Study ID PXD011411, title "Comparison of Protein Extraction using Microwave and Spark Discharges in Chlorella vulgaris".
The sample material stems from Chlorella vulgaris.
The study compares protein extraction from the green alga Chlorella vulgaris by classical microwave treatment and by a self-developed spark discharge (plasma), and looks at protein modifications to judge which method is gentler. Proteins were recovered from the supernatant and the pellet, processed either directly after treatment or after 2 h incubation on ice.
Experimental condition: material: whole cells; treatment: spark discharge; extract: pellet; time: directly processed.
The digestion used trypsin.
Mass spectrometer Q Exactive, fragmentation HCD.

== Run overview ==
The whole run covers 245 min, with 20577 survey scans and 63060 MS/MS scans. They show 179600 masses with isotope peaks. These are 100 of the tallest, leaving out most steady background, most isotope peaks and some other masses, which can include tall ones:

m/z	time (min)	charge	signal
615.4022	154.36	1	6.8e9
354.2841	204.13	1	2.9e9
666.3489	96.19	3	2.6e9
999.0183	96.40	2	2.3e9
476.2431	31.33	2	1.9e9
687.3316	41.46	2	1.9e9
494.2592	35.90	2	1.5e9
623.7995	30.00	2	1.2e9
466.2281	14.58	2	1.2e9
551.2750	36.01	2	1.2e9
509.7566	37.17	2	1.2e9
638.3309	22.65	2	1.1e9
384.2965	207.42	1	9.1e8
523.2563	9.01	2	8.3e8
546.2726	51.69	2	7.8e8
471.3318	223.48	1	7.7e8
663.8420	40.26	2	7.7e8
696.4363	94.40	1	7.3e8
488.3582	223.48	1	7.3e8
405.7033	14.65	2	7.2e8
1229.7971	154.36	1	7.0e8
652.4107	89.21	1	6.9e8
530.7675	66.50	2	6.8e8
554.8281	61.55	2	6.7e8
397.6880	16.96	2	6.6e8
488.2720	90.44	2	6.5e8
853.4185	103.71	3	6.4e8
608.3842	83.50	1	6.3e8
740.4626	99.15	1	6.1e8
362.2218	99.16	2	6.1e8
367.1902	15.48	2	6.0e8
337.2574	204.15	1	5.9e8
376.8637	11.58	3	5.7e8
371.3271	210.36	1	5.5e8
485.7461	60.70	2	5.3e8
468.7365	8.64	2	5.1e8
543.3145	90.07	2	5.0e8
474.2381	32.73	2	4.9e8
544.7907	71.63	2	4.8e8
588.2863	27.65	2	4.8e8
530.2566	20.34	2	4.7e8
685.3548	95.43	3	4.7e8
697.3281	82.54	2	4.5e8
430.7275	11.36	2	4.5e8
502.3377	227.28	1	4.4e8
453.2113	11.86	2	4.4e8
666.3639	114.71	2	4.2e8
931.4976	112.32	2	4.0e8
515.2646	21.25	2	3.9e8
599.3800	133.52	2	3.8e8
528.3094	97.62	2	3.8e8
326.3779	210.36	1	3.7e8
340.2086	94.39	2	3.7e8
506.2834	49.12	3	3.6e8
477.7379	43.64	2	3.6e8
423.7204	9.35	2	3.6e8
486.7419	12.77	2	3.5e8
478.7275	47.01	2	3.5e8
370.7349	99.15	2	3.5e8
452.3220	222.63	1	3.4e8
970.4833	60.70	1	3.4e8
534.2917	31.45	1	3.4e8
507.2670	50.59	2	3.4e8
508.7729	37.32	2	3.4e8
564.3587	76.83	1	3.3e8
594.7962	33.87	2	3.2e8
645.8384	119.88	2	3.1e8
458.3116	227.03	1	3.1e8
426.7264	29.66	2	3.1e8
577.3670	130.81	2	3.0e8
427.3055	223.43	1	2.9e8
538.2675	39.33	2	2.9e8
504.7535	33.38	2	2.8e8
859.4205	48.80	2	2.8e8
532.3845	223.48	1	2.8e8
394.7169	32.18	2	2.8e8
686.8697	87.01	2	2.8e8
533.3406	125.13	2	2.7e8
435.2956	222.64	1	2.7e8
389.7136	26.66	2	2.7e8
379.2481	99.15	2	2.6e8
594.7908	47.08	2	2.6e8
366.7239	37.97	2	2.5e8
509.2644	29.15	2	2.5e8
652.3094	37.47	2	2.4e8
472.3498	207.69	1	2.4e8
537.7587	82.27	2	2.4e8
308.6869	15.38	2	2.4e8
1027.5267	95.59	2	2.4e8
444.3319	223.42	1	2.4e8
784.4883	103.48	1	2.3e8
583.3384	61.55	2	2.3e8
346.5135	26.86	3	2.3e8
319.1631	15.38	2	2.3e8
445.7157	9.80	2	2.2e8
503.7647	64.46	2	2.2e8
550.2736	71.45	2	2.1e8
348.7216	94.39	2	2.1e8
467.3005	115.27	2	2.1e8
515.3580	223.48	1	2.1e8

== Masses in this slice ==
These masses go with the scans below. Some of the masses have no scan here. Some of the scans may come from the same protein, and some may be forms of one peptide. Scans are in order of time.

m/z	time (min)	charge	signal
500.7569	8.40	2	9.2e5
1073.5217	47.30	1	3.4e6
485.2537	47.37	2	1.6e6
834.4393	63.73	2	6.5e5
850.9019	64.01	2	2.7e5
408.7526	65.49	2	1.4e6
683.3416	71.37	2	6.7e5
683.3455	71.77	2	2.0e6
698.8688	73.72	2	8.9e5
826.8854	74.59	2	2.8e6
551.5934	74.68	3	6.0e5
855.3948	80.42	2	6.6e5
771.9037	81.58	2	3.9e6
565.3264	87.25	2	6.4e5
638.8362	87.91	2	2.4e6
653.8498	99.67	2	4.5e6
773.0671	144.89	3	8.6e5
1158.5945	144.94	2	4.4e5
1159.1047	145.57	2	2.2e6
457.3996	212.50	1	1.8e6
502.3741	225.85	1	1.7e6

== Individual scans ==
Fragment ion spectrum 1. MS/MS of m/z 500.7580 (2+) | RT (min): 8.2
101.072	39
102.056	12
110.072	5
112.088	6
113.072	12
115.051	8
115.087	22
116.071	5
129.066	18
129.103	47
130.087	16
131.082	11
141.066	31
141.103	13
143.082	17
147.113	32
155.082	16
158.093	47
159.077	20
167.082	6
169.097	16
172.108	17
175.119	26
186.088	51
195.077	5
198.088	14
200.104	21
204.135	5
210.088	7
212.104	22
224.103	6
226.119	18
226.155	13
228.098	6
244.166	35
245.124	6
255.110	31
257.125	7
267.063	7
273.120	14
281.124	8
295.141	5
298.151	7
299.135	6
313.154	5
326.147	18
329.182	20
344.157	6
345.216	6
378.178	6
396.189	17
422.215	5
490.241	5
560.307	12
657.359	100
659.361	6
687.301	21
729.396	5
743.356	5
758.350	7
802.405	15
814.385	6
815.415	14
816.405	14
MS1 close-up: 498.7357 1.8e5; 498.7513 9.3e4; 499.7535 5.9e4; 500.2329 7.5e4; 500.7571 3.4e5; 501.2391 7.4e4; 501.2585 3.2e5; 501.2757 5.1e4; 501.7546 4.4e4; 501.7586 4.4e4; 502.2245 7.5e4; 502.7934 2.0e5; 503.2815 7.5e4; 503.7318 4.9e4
Call: GGASAPAGSTPK
Match probability: 0.99
Peak labels:
| m/z | ion |
|---|---|
| 147.113 | y1 |
| 244.166 | y2 |
| 345.216 | y3 |
| 560.307 | y6 |
| 657.359 | y7 |
| 329.182 | y7^2 |
| 115.051 | b2 |
| 186.088 | b3 |
| 273.120 | b4 |
| 344.157 | b5 |
| 129.103 | y1-H2O |
| 130.087 | y1-NH3 |
| 226.155 | y2-H2O |
| 255.110 | b4-H2O |
| 326.147 | b5-H2O |
| 158.093 | a3 |
| 245.124 | a4 |
| 226.119 | int PAG |
| 313.154 | int PAGS |

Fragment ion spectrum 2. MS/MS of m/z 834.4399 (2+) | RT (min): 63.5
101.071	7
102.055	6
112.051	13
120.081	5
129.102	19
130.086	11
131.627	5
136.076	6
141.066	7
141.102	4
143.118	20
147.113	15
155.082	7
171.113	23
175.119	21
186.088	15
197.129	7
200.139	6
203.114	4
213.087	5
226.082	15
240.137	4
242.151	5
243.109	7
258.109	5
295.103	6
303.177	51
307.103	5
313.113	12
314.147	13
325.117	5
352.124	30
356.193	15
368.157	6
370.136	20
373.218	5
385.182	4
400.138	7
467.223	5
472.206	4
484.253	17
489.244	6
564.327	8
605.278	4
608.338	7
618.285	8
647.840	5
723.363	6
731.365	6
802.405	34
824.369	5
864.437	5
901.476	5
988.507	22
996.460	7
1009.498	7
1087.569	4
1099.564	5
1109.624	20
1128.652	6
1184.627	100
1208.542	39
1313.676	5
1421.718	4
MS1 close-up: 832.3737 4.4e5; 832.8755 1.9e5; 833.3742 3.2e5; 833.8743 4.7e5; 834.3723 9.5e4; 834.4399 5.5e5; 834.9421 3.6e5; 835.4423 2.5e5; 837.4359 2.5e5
Call: AVANQPVSVAIEADQR
Match probability: 0.99
Peak labels:
| m/z | ion |
|---|---|
| 175.119 | y1 |
| 303.177 | y2 |
| 489.244 | y4 |
| 618.285 | y5 |
| 731.365 | y6 |
| 802.405 | y7 |
| 901.476 | y8 |
| 988.507 | y9 |
| 1087.569 | y10 |
| 1184.627 | y11 |
| 171.113 | b2 |
| 242.151 | b3 |
| 356.193 | b4 |
| 484.253 | b5 |
| 647.840 | y12-H2O^2 |
| 467.223 | b5-NH3 |
| 143.118 | a2 |
| 186.088 | int AN |
| 197.129 | int PV |
| 243.109 | int NQ |
| 314.147 | int ANQ |
| 101.071 | immonium Q |
| 102.055 | immonium E |

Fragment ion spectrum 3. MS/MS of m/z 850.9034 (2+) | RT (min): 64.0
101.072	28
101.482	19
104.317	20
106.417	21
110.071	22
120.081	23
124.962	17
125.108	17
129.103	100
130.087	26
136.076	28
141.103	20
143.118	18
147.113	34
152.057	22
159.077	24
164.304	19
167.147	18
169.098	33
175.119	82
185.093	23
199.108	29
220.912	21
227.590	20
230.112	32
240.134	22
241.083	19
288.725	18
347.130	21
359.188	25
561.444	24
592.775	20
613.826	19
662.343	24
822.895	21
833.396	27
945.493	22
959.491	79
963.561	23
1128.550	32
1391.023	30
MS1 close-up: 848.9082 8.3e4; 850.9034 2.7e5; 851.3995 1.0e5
Call: no reliable match

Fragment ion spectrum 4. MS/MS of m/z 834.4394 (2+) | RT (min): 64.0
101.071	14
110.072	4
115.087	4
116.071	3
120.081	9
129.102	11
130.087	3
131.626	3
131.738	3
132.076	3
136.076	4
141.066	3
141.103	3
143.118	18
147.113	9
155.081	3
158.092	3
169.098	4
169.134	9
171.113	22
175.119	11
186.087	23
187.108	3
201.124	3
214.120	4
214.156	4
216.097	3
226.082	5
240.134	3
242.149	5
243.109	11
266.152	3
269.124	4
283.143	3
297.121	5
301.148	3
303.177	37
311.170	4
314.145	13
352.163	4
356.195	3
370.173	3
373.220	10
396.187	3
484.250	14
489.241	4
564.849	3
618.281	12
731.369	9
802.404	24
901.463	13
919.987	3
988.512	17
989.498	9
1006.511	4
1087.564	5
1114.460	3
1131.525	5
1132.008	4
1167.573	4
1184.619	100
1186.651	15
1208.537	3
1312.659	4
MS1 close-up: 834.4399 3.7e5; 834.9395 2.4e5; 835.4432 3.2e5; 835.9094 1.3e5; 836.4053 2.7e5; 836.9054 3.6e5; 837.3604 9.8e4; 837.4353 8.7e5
The same precursor as scan 2. Recurring here: that scan's y4, y5, y6, y7, y8, y9, y10 and y11.
Call: AVANQPVSVAIEADQR
Match probability: 0.99
Peak labels:
| m/z | ion |
|---|---|
| 175.119 | y1 |
| 303.177 | y2 |
| 489.241 | y4 |
| 618.281 | y5 |
| 731.369 | y6 |
| 802.404 | y7 |
| 901.463 | y8 |
| 988.512 | y9 |
| 1087.564 | y10 |
| 1184.619 | y11 |
| 171.113 | b2 |
| 242.149 | b3 |
| 356.195 | b4 |
| 484.250 | b5 |
| 158.092 | y1-NH3 |
| 143.118 | a2 |
| 214.156 | a3 |
| 169.098 | int VS-H2O |
| 186.087 | int AN |
| 187.108 | int VS |
| 243.109 | int NQ |
| 314.145 | int ANQ |
| 101.071 | immonium Q |

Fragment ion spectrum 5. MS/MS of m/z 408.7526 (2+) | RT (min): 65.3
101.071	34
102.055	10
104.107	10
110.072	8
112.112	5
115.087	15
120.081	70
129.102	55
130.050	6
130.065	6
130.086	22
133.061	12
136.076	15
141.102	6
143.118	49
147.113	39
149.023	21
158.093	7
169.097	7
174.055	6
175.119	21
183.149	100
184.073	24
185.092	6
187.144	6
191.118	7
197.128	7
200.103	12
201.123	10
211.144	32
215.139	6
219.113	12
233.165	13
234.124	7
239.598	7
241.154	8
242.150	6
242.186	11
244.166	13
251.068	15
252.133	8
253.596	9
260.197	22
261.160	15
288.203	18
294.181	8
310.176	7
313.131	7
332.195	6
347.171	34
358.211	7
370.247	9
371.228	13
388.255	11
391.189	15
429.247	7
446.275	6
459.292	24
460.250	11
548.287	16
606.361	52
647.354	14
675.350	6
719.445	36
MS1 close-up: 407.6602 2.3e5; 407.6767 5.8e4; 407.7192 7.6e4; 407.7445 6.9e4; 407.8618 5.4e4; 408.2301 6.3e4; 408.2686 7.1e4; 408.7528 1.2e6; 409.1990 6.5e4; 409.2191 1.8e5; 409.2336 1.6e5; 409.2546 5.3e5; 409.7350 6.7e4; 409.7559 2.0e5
Call: PLFAQLK
Match probability: 0.99
Peak labels:
| m/z | ion |
|---|---|
| 147.113 | y1 |
| 260.197 | y2 |
| 388.255 | y3 |
| 459.292 | y4 |
| 606.361 | y5 |
| 719.445 | y6 |
| 211.144 | b2 |
| 358.211 | b3 |
| 429.247 | b4 |
| 129.102 | y1-H2O |
| 130.086 | y1-NH3 |
| 242.186 | y2-H2O |
| 370.247 | y3-H2O |
| 371.228 | y3-NH3 |
| 183.149 | a2 |
| 191.118 | int FA-CO |
| 200.103 | int AQ |
| 219.113 | int FA |
| 233.165 | int LF-CO |
| 242.150 | int QL |
| 261.160 | int LF |
| 332.195 | int LFA |
| 347.171 | int FAQ |
| 101.071 | immonium Q |
| 120.081 | immonium F |

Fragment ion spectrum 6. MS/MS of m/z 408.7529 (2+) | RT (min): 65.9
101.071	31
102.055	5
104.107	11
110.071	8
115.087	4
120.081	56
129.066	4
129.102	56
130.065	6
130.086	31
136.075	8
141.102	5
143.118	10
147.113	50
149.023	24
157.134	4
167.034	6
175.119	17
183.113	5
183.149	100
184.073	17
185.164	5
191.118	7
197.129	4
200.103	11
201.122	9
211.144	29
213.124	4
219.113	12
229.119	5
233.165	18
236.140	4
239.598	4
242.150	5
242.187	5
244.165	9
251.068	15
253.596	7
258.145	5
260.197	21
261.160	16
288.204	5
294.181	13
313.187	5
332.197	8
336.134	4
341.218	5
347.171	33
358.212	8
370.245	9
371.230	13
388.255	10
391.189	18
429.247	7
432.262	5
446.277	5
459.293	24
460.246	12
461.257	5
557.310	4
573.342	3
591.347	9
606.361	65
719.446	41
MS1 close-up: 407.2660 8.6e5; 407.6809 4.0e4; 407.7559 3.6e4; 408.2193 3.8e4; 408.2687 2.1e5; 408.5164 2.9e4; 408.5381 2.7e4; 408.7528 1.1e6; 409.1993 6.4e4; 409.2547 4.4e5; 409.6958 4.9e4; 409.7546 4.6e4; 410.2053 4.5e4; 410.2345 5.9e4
Same precursor as scan 5. The peaks in common include scan 5's b3, b4, y1, y2, y3, y4, y5 and y6.
Call: PLFAQLK
Match probability: 0.99
Peak labels:
| m/z | ion |
|---|---|
| 147.113 | y1 |
| 260.197 | y2 |
| 388.255 | y3 |
| 459.293 | y4 |
| 606.361 | y5 |
| 719.446 | y6 |
| 211.144 | b2 |
| 358.212 | b3 |
| 429.247 | b4 |
| 557.310 | b5 |
| 129.102 | y1-H2O |
| 130.086 | y1-NH3 |
| 242.187 | y2-H2O |
| 370.245 | y3-H2O |
| 371.230 | y3-NH3 |
| 183.149 | a2 |
| 191.118 | int FA-CO |
| 200.103 | int AQ |
| 219.113 | int FA |
| 233.165 | int LF-CO |
| 242.150 | int QL |
| 261.160 | int LF |
| 313.187 | int AQL |
| 332.197 | int LFA |
| 347.171 | int FAQ |
| 101.071 | immonium Q |
| 120.081 | immonium F |

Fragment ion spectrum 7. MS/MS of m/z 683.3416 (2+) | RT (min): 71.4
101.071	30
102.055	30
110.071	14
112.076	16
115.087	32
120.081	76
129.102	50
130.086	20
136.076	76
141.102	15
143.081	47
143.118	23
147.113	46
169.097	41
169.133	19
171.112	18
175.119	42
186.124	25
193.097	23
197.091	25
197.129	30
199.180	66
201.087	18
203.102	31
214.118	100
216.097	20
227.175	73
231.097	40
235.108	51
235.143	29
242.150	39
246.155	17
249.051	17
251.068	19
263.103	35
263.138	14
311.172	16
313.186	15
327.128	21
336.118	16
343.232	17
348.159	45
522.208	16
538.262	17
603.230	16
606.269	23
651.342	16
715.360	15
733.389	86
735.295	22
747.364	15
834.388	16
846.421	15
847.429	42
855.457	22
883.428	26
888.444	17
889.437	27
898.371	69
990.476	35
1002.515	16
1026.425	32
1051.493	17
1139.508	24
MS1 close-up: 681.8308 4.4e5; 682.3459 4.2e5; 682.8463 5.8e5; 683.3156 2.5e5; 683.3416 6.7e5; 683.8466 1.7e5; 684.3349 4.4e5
Call: LLLQYEAC(cam)AER
Match probability: 0.90
Peak labels:
| m/z | ion |
|---|---|
| 175.119 | y1 |
| 606.269 | y5 |
| 735.295 | y6 |
| 898.371 | y7 |
| 1026.425 | y8 |
| 1139.508 | y9 |
| 227.175 | b2 |
| 199.180 | a2 |
| 101.071 | immonium Q |
| 102.055 | immonium E |
| 136.076 | immonium Y |

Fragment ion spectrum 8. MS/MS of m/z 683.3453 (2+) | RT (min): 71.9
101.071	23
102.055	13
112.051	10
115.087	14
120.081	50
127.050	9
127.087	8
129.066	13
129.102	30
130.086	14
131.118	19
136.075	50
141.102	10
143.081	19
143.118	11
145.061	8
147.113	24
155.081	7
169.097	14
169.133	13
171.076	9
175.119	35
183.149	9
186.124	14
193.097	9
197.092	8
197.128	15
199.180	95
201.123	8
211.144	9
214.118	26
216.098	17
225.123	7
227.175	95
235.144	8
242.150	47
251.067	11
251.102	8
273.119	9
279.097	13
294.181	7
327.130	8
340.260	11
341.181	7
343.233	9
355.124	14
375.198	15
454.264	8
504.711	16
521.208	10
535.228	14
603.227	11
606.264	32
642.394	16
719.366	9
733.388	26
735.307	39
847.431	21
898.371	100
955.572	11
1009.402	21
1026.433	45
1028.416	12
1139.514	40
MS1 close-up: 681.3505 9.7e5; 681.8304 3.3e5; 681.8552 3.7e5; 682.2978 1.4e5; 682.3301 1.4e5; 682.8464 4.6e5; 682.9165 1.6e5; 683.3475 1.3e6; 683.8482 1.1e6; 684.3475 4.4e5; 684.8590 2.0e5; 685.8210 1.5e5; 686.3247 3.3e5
The same precursor as scan 7. The peaks in common include that scan's b2, y1, y5, y6, y7, y8 and y9.
Call: LLLQYEAC(cam)AER
Match probability: 0.99
Peak labels:
| m/z | ion |
|---|---|
| 175.119 | y1 |
| 375.198 | y3 |
| 535.228 | y4 |
| 606.264 | y5 |
| 735.307 | y6 |
| 898.371 | y7 |
| 1026.433 | y8 |
| 1139.514 | y9 |
| 227.175 | b2 |
| 340.260 | b3 |
| 1009.402 | y8-NH3 |
| 504.711 | y8-H2O^2 |
| 199.180 | a2 |
| 242.150 | int LQ |
| 101.071 | immonium Q |
| 102.055 | immonium E |
| 136.075 | immonium Y |

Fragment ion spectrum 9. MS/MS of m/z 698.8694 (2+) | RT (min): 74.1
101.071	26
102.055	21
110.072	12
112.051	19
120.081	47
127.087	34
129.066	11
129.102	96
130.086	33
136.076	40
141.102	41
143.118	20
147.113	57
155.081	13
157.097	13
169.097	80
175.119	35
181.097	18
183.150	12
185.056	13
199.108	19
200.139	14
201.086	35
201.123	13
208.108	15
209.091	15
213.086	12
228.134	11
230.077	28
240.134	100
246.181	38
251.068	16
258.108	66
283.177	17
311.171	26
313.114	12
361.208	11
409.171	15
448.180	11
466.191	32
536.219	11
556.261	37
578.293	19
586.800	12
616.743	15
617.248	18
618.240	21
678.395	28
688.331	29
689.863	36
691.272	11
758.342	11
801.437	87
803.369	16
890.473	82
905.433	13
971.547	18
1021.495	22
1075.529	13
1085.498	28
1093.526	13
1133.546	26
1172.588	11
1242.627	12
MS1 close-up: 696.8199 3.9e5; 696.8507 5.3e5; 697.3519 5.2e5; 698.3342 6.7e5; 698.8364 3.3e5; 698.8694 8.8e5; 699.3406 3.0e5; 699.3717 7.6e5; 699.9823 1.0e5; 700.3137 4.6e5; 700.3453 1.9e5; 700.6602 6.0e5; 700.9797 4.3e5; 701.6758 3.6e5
Call: QPAEGIPTELDVK
Match probability: 0.90
Peak labels:
| m/z | ion |
|---|---|
| 147.113 | y1 |
| 246.181 | y2 |
| 361.208 | y3 |
| 801.437 | y7 |
| 971.547 | y9 |
| 129.102 | y1-H2O |
| 130.086 | y1-NH3 |
| 208.108 | b2-H2O |
| 209.091 | b2-NH3 |
| 409.171 | b4-NH3 |
| 466.191 | b5-NH3 |
| 578.293 | b6-H2O |
| 905.433 | b9-H2O |
| 1133.546 | b11-H2O |
| 101.071 | a1 |
| 689.863 | p-H2O^2 |
| 258.108 | int AEG |
| 556.261 | int PTELD |
| 102.055 | immonium E |

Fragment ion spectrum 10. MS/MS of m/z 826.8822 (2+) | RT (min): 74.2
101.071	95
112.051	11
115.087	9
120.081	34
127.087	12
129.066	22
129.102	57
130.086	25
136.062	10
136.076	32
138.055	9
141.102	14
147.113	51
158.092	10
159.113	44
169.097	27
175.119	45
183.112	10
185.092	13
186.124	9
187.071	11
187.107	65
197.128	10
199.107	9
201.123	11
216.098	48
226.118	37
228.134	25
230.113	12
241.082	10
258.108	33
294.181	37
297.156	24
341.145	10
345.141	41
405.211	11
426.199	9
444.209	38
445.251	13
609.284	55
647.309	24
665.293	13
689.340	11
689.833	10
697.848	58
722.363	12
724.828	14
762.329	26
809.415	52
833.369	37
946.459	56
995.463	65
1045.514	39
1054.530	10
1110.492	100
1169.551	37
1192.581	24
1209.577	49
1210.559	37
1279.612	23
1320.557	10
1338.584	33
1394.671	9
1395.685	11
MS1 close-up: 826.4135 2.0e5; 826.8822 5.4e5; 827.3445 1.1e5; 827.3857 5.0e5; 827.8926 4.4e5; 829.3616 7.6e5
Call: VSQEVDGESLGEEFK
Match probability: 0.99
Peak labels:
| m/z | ion |
|---|---|
| 147.113 | y1 |
| 294.181 | y2 |
| 609.284 | y5 |
| 722.363 | y6 |
| 809.415 | y7 |
| 405.211 | y7^2 |
| 995.463 | y9 |
| 1110.492 | y10 |
| 1209.577 | y11 |
| 1338.584 | y12 |
| 187.107 | b2 |
| 444.209 | b4 |
| 129.102 | y1-H2O |
| 130.086 | y1-NH3 |
| 724.828 | y13-H2O^2 |
| 169.097 | b2-H2O |
| 297.156 | b3-H2O |
| 426.199 | b4-H2O |
| 159.113 | a2 |
| 183.112 | int SL-H2O |
| 187.071 | int GE |
| 201.123 | int SL |
| 216.098 | int SQ |
| 230.113 | int QE-CO |
| 258.108 | int QE |
| 345.141 | int SQE |
| 101.071 | immonium Q |
| 120.081 | immonium F |

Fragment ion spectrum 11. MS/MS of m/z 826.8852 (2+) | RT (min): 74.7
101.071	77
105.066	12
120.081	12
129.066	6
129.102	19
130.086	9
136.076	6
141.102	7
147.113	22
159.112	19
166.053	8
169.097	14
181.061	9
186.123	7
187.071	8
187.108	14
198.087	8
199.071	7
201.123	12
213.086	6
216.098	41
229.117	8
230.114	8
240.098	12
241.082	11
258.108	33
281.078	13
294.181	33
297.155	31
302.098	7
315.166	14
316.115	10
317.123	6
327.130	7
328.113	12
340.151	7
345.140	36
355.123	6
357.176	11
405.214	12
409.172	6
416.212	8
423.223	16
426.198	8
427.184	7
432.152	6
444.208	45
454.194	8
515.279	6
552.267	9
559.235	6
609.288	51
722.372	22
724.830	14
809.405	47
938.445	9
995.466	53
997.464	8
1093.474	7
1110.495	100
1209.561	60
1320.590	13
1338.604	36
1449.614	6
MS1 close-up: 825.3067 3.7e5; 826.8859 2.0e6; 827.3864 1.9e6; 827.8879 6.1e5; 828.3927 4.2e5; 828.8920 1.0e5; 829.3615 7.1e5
The same precursor as scan 10. Recurring here: scan 10's y2, y5, y6, y7, y9, y10, y11 and y12.
Call: VSQEVDGESLGEEFK
Match probability: 0.99
Peak labels:
| m/z | ion |
|---|---|
| 147.113 | y1 |
| 294.181 | y2 |
| 423.223 | y3 |
| 552.267 | y4 |
| 609.288 | y5 |
| 722.372 | y6 |
| 809.405 | y7 |
| 938.445 | y8 |
| 995.466 | y9 |
| 1110.495 | y10 |
| 1209.561 | y11 |
| 1338.604 | y12 |
| 187.108 | b2 |
| 315.166 | b3 |
| 444.208 | b4 |
| 129.102 | y1-H2O |
| 130.086 | y1-NH3 |
| 405.214 | y3-H2O |
| 1093.474 | y10-NH3 |
| 1320.590 | y12-H2O |
| 724.830 | y13-H2O^2 |
| 169.097 | b2-H2O |
| 297.155 | b3-H2O |
| 426.198 | b4-H2O |
| 427.184 | b4-NH3 |
| 159.112 | a2 |
| 416.212 | a4 |
| 187.071 | int GE |
| 198.087 | int SQ-H2O |
| 201.123 | int SL |
| 216.098 | int SQ |
| 229.117 | int EV |
| 230.114 | int QE-CO |
| 240.098 | int QE-H2O |
| 258.108 | int QE |
| 302.098 | int DGE |
| 316.115 | int GEE |
| 327.130 | int SQE-H2O |
| 345.140 | int SQE |
| 357.176 | int QEV |
| 101.071 | immonium Q |
| 120.081 | immonium F |

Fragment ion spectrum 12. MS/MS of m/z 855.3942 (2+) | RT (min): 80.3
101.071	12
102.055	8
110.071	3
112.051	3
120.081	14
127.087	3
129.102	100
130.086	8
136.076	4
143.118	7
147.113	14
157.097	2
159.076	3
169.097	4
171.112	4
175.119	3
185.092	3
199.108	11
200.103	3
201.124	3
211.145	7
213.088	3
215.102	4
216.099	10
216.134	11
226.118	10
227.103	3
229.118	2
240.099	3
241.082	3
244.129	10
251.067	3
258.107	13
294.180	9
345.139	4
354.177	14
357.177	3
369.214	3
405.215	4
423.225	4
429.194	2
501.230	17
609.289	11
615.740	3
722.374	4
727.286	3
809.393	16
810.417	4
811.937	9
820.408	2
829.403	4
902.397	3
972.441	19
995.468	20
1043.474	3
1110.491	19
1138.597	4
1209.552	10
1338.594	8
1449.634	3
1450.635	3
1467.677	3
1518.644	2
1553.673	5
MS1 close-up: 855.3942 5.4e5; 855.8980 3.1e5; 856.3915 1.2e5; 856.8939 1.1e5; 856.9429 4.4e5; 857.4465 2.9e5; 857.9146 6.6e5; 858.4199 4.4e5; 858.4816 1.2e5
Against scan 11, the neutral mass is about 57.02 Da heavier. Recurring here: that scan's y3, y5, y6, y7, y9, y10, y11 and y12. Shifted by that mass: scan 11's b2 to 244.129, b4 to 501.230.
Call: (cam)-VSQEVDGESLGEEFK
Match probability: 0.85
Peak labels:
| m/z | ion |
|---|---|
| 147.113 | y1 |
| 294.180 | y2 |
| 423.225 | y3 |
| 609.289 | y5 |
| 722.374 | y6 |
| 809.393 | y7 |
| 995.468 | y9 |
| 1110.491 | y10 |
| 1209.552 | y11 |
| 1338.594 | y12 |
| 1553.673 | y14 |
| 157.097 | b1 |
| 244.129 | b2 |
| 501.230 | b4 |
| 130.086 | y1-NH3 |
| 405.215 | y3-H2O |
| 1449.634 | y13-NH3 |
| 226.118 | b2-H2O |
| 354.177 | b3-H2O |
| 129.102 | a1 |
| 216.134 | a2 |
| 143.118 | int LG-CO |
| 171.112 | int LG |
| 201.124 | int SL |
| 215.102 | int VD |
| 216.099 | int SQ |
| 229.118 | int EV |
| 240.099 | int QE-H2O |
| 258.107 | int QE |
| 345.139 | int SQE |
| 357.177 | int QEV |
| 429.194 | int LGEE |
| 101.071 | immonium Q |
| 102.055 | immonium E |
| 120.081 | immonium F |
| 1450.635 | y13-NH3 13C |

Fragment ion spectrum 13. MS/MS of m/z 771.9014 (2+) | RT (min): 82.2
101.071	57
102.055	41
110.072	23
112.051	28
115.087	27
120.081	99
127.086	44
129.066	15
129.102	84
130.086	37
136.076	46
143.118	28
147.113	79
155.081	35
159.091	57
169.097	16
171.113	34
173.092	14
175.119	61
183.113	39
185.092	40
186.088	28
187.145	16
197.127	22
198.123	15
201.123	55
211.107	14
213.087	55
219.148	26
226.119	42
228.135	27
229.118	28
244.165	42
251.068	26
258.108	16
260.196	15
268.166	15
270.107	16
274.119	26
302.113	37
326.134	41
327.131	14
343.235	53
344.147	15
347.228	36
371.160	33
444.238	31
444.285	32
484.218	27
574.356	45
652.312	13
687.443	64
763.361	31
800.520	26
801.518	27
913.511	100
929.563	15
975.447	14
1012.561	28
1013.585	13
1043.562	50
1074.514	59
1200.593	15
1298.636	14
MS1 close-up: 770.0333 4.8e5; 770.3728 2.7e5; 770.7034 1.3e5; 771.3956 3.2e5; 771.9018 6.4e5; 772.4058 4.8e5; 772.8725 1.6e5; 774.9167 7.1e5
Call: EVDWVGQNAVTPVK isolated at M+1
Match probability: 0.99
Peak labels:
| m/z | ion |
|---|---|
| 147.113 | y1 |
| 343.235 | y3 |
| 444.285 | y4 |
| 913.511 | y9 |
| 1012.561 | y10 |
| 229.118 | b2 |
| 344.147 | b3 |
| 129.102 | y1-H2O |
| 130.086 | y1-NH3 |
| 211.107 | b2-H2O |
| 326.134 | b3-H2O |
| 102.055 | a1 |
| 201.123 | a2 |
| 101.071 | immonium Q |
| 159.091 | immonium W |

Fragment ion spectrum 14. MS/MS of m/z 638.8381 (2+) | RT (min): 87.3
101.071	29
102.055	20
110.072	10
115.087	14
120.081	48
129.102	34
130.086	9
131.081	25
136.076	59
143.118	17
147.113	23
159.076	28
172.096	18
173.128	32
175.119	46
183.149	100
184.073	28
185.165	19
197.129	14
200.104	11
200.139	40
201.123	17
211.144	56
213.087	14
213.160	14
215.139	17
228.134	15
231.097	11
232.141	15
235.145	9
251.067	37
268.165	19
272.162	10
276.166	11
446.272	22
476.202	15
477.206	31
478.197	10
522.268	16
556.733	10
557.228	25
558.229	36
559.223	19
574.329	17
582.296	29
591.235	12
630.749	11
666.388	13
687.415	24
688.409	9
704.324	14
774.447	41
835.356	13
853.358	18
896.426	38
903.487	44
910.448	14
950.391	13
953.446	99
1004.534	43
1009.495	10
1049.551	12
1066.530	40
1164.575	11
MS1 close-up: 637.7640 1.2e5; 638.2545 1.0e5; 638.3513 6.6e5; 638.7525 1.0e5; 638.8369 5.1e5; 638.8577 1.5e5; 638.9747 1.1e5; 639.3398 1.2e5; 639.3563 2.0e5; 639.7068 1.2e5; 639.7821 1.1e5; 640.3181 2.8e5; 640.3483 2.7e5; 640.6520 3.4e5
Call: LPIGPNYFAER
Match probability: 0.99
Peak labels:
| m/z | ion |
|---|---|
| 175.119 | y1 |
| 522.268 | y4 |
| 896.426 | y7 |
| 953.446 | y8 |
| 1066.530 | y9 |
| 582.296 | y10^2 |
| 211.144 | b2 |
| 574.329 | b6-H2O |
| 183.149 | a2 |
| 268.165 | int PIG |
| 102.055 | immonium E |
| 120.081 | immonium F |
| 136.076 | immonium Y |
Probable second peptide in the scan: SALTESLQGLTR/2 at m/z 638.35, with b2 159.076, b3 272.162, y2 276.166, y4 446.272, y6 687.415, y7 774.447, y8 903.487, y9 1004.534

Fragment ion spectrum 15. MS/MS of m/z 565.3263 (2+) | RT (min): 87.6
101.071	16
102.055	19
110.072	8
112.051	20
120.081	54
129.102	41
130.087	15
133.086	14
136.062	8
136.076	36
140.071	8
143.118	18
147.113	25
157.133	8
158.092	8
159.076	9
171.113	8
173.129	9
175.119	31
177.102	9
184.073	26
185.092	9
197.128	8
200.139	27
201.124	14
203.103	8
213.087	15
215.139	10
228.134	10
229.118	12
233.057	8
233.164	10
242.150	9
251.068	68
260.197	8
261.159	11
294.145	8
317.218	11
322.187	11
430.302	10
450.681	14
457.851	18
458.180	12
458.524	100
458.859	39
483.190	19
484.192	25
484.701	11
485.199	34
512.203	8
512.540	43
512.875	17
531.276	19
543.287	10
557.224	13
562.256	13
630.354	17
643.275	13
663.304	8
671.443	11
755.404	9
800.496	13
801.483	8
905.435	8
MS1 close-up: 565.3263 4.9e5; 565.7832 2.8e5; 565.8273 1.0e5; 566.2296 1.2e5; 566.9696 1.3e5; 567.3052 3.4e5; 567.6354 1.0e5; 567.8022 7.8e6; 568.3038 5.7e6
Call: ETVELQIGLK
Match probability: 0.90
Peak labels:
| m/z | ion |
|---|---|
| 147.113 | y1 |
| 260.197 | y2 |
| 317.218 | y3 |
| 430.302 | y4 |
| 671.443 | y6 |
| 129.102 | y1-H2O |
| 130.087 | y1-NH3 |
| 213.087 | b2-H2O |
| 102.055 | a1 |
| 203.103 | a2 |
| 101.071 | immonium Q |

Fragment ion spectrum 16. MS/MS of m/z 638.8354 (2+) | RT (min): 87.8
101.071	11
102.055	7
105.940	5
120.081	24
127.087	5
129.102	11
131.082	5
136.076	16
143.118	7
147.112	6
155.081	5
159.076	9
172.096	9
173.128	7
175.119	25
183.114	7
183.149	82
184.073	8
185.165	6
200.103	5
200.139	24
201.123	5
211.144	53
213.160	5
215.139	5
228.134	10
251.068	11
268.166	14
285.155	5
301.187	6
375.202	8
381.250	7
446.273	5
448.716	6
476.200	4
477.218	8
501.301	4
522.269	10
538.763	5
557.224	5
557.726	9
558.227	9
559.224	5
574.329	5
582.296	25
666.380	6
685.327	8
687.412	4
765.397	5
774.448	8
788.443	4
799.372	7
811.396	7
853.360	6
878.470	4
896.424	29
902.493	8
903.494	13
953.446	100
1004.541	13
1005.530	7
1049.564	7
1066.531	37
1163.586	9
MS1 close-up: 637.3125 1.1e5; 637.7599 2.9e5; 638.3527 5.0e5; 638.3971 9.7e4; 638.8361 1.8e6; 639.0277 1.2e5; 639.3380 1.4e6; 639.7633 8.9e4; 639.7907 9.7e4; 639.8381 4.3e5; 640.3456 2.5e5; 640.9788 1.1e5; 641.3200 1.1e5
The same precursor as scan 14. Shared peaks include scan 14's b2, y1, y4, y7, y8, y9 and y10^2.
Call: LPIGPNYFAER
Match probability: 0.99
Peak labels:
| m/z | ion |
|---|---|
| 175.119 | y1 |
| 375.202 | y3 |
| 522.269 | y4 |
| 685.327 | y5 |
| 799.372 | y6 |
| 896.424 | y7 |
| 448.716 | y7^2 |
| 953.446 | y8 |
| 1066.531 | y9 |
| 1163.586 | y10 |
| 582.296 | y10^2 |
| 211.144 | b2 |
| 381.250 | b4 |
| 574.329 | b6-H2O |
| 183.149 | a2 |
| 127.087 | int GP-CO |
| 155.081 | int GP |
| 268.166 | int PIG |
| 102.055 | immonium E |
| 120.081 | immonium F |
| 136.076 | immonium Y |
Probable second peptide in the scan: SALTESLQGLTR/2 at m/z 638.35, with b2 159.076, y4 446.273, y6 687.412, y7 774.448, y8 903.494, y9 1004.541

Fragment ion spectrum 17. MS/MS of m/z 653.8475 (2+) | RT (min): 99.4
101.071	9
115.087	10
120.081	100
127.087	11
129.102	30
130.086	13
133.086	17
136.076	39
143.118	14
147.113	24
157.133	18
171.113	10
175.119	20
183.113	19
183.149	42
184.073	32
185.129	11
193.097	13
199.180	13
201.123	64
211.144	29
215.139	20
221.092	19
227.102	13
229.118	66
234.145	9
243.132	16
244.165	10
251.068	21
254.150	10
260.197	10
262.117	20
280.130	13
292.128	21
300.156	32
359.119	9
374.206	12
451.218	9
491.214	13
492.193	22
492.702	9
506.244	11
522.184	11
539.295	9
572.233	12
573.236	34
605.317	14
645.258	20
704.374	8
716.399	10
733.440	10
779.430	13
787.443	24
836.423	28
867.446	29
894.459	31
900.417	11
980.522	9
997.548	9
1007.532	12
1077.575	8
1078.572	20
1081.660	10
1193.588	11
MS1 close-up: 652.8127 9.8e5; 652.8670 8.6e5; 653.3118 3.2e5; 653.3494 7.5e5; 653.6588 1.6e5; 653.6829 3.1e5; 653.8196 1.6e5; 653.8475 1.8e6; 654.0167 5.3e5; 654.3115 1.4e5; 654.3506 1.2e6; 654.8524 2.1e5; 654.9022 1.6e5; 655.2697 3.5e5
Call: LDALDENYLLK
Match probability: 0.99
Peak labels:
| m/z | ion |
|---|---|
| 147.113 | y1 |
| 260.197 | y2 |
| 779.430 | y6 |
| 894.459 | y7 |
| 1007.532 | y8 |
| 1078.572 | y9 |
| 229.118 | b2 |
| 300.156 | b3 |
| 129.102 | y1-H2O |
| 130.086 | y1-NH3 |
| 201.123 | a2 |
| 359.119 | int DEN |
| 522.184 | int DENY |
| 136.076 | immonium Y |

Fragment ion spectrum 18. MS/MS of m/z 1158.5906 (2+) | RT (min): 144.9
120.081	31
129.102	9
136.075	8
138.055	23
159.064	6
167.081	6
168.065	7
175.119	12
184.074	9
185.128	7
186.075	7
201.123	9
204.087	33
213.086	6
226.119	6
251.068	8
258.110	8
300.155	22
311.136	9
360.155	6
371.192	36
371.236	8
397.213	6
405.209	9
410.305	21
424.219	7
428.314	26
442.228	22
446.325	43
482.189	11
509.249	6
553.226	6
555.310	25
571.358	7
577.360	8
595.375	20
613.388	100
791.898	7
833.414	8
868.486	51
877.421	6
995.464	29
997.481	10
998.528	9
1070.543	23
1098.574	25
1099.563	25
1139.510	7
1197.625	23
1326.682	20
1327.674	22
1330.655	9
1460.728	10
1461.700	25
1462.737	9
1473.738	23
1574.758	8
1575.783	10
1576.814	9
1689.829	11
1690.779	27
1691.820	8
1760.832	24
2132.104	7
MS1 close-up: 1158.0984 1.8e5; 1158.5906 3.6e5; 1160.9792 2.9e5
Call: ADLAALAN(deam)TFEVTEPAELSPVR isolated at M+1
Match probability: 0.90
Peak labels:
| m/z | ion |
|---|---|
| 175.119 | y1 |
| 371.236 | y3 |
| 571.358 | y5 |
| 868.486 | y8 |
| 1098.574 | y10 |
| 1197.625 | y11 |
| 1326.682 | y12 |
| 1473.738 | y13 |
| 1689.829 | y15 |
| 300.155 | b3 |
| 371.192 | b4 |
| 442.228 | b5 |
| 555.310 | b6 |
| 424.219 | b5-H2O |
| 120.081 | immonium F |
| 1327.674 | y12 13C |

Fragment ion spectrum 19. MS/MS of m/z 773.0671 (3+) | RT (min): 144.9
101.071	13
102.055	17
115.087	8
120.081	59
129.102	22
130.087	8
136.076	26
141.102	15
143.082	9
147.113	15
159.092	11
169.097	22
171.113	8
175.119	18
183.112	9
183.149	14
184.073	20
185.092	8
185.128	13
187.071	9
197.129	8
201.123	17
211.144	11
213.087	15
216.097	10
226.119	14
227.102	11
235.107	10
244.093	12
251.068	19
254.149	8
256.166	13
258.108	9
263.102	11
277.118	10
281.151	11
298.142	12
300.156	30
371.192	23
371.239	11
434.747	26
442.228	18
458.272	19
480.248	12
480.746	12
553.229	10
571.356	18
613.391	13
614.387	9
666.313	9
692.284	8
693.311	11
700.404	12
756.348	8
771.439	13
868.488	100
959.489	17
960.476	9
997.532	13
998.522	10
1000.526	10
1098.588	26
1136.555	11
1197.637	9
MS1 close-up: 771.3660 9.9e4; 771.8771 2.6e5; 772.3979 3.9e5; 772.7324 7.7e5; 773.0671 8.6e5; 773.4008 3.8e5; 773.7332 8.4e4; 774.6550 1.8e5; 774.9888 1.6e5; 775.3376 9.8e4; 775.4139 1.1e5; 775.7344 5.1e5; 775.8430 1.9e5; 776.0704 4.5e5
Call: ADLAALAN(deam)TFEVTEPAELSPVR isolated at M+2
Match probability: 0.80
Close rivals: ADLAALANTFEVTEPAELSPVR isolated at M+3 0.10
The extra dalton could be deamidation or an isotope peak.
Peak labels (best match):
| m/z | ion |
|---|---|
| 175.119 | y1 |
| 371.239 | y3 |
| 458.272 | y4 |
| 571.356 | y5 |
| 700.404 | y6 |
| 771.439 | y7 |
| 868.488 | y8 |
| 434.747 | y8^2 |
| 997.532 | y9 |
| 1098.588 | y10 |
| 1197.637 | y11 |
| 187.071 | b2 |
| 300.156 | b3 |
| 371.192 | b4 |
| 442.228 | b5 |
| 115.087 | int AA-CO |
| 141.102 | int PA-CO |
| 143.082 | int AA |
| 169.097 | int PA |
| 183.112 | int VT-H2O |
| 185.092 | int SP |
| 185.128 | int LA |
| 197.129 | int PV |
| 201.123 | int VT |
| 227.102 | int EP |
| 256.166 | int LAA |
| 277.118 | int FE |
| 298.142 | int EPA |
| 102.055 | immonium E |
| 120.081 | immonium F |

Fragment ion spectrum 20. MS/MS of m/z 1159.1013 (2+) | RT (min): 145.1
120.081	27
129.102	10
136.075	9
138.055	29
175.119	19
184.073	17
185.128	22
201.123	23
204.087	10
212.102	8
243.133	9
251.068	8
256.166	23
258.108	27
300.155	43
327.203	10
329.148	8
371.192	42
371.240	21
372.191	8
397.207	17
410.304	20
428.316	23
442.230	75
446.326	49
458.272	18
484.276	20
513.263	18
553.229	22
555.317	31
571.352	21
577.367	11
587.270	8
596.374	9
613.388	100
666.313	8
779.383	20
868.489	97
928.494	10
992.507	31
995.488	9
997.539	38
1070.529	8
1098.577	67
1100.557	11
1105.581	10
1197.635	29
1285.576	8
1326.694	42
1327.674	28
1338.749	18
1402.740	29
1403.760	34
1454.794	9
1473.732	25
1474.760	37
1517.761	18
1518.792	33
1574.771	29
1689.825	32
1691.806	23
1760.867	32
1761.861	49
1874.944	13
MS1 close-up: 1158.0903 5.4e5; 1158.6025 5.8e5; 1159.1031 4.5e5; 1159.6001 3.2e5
Call: ADLAALAN(deam)TFEVTEPAELSPVR isolated at M+2
Match probability: 0.90
Peak labels:
| m/z | ion |
|---|---|
| 175.119 | y1 |
| 371.240 | y3 |
| 458.272 | y4 |
| 571.352 | y5 |
| 868.489 | y8 |
| 997.539 | y9 |
| 1098.577 | y10 |
| 1197.635 | y11 |
| 1326.694 | y12 |
| 1689.825 | y15 |
| 1760.867 | y16 |
| 300.155 | b3 |
| 371.192 | b4 |
| 442.230 | b5 |
| 555.317 | b6 |
| 779.383 | y14-NH3^2 |
| 185.128 | int LA |
| 201.123 | int VT |
| 243.133 | int EL |
| 256.166 | int LAA |
| 327.203 | int AALA |
| 120.081 | immonium F |
| 1761.861 | y16 13C |

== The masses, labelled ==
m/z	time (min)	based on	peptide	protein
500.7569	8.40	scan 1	GGASAPAGSTPK	Uncharacterized protein (A0A9D4TFK3)
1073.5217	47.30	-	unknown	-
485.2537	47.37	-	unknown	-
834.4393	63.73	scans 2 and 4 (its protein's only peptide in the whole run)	AVANQPVSVAIEADQR	Uncharacterized protein (A0A9D4TUY4) (rests on one peptide)
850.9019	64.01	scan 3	unknown	-
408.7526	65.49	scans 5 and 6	PLFAQLK	Cytochrome b-c1 complex subunit 6 (A0A9D4TIZ5)
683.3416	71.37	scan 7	LLLQYEAC(cam)AER	Cytochrome b-c1 complex subunit 6 (A0A9D4TIZ5)
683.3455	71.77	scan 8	LLLQYEAC(cam)AER	Cytochrome b-c1 complex subunit 6 (A0A9D4TIZ5)
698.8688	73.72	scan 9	QPAEGIPTELDVK	Uncharacterized protein (A0A9D4TFK3)
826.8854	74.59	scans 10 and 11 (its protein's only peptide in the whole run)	VSQEVDGESLGEEFK	40S ribosomal protein S6 (A0A9D4TIG5) (rests on one peptide)
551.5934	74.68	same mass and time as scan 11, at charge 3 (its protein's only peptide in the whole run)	VSQEVDGESLGEEFK	40S ribosomal protein S6 (A0A9D4TIG5) (rests on one peptide)
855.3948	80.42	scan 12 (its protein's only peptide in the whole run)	(cam)-VSQEVDGESLGEEFK	40S ribosomal protein S6 (A0A9D4TIG5) (rests on one peptide)
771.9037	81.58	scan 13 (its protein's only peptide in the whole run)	EVDWVGQNAVTPVK isolated at M+1	Uncharacterized protein (A0A9D4TUY4) (rests on one peptide)
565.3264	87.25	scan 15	ETVELQIGLK	Ribosomal protein (A9XHZ2)
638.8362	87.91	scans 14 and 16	LPIGPNYFAER	Pectin acetylesterase (A0A9D4Z2R9)
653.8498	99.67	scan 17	LDALDENYLLK	Pectin acetylesterase (A0A9D4Z2R9)
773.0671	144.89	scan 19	ADLAALAN(deam)TFEVTEPAELSPVR isolated at M+2 (uncertain)	Pectin acetylesterase (A0A9D4Z2R9)
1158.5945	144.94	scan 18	ADLAALAN(deam)TFEVTEPAELSPVR isolated at M+1	Pectin acetylesterase (A0A9D4Z2R9)
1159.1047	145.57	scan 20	ADLAALAN(deam)TFEVTEPAELSPVR isolated at M+2	Pectin acetylesterase (A0A9D4Z2R9)
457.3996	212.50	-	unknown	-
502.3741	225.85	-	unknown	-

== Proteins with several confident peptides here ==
- Scans 1 and 9: 2 peptides of Uncharacterized protein (D9Q98_009604, A0A9D4TFK3). These scans cover residues 40-52 and 60-71 of its 214 residues.
- Scans 2, 4 and 13: 2 peptides of Uncharacterized protein (D9Q98_001639, A0A9D4TUY4). These scans cover residues 128-141 and 250-265 of its 469 residues.
- Scans 5, 6, 7 and 8: 2 peptides of Cytochrome b-c1 complex subunit 6 (D9Q98_006828, A0A9D4TIZ5). These scans cover residues 24-34 and 63-69 of its 69 residues.
- Scans 14, 16, 17, 18, 19 and 20: 3 peptides of Pectin acetylesterase (D9Q98_001499, A0A9D4Z2R9). These scans cover residues 271-281, 300-310 and 450-471 of its 552 residues.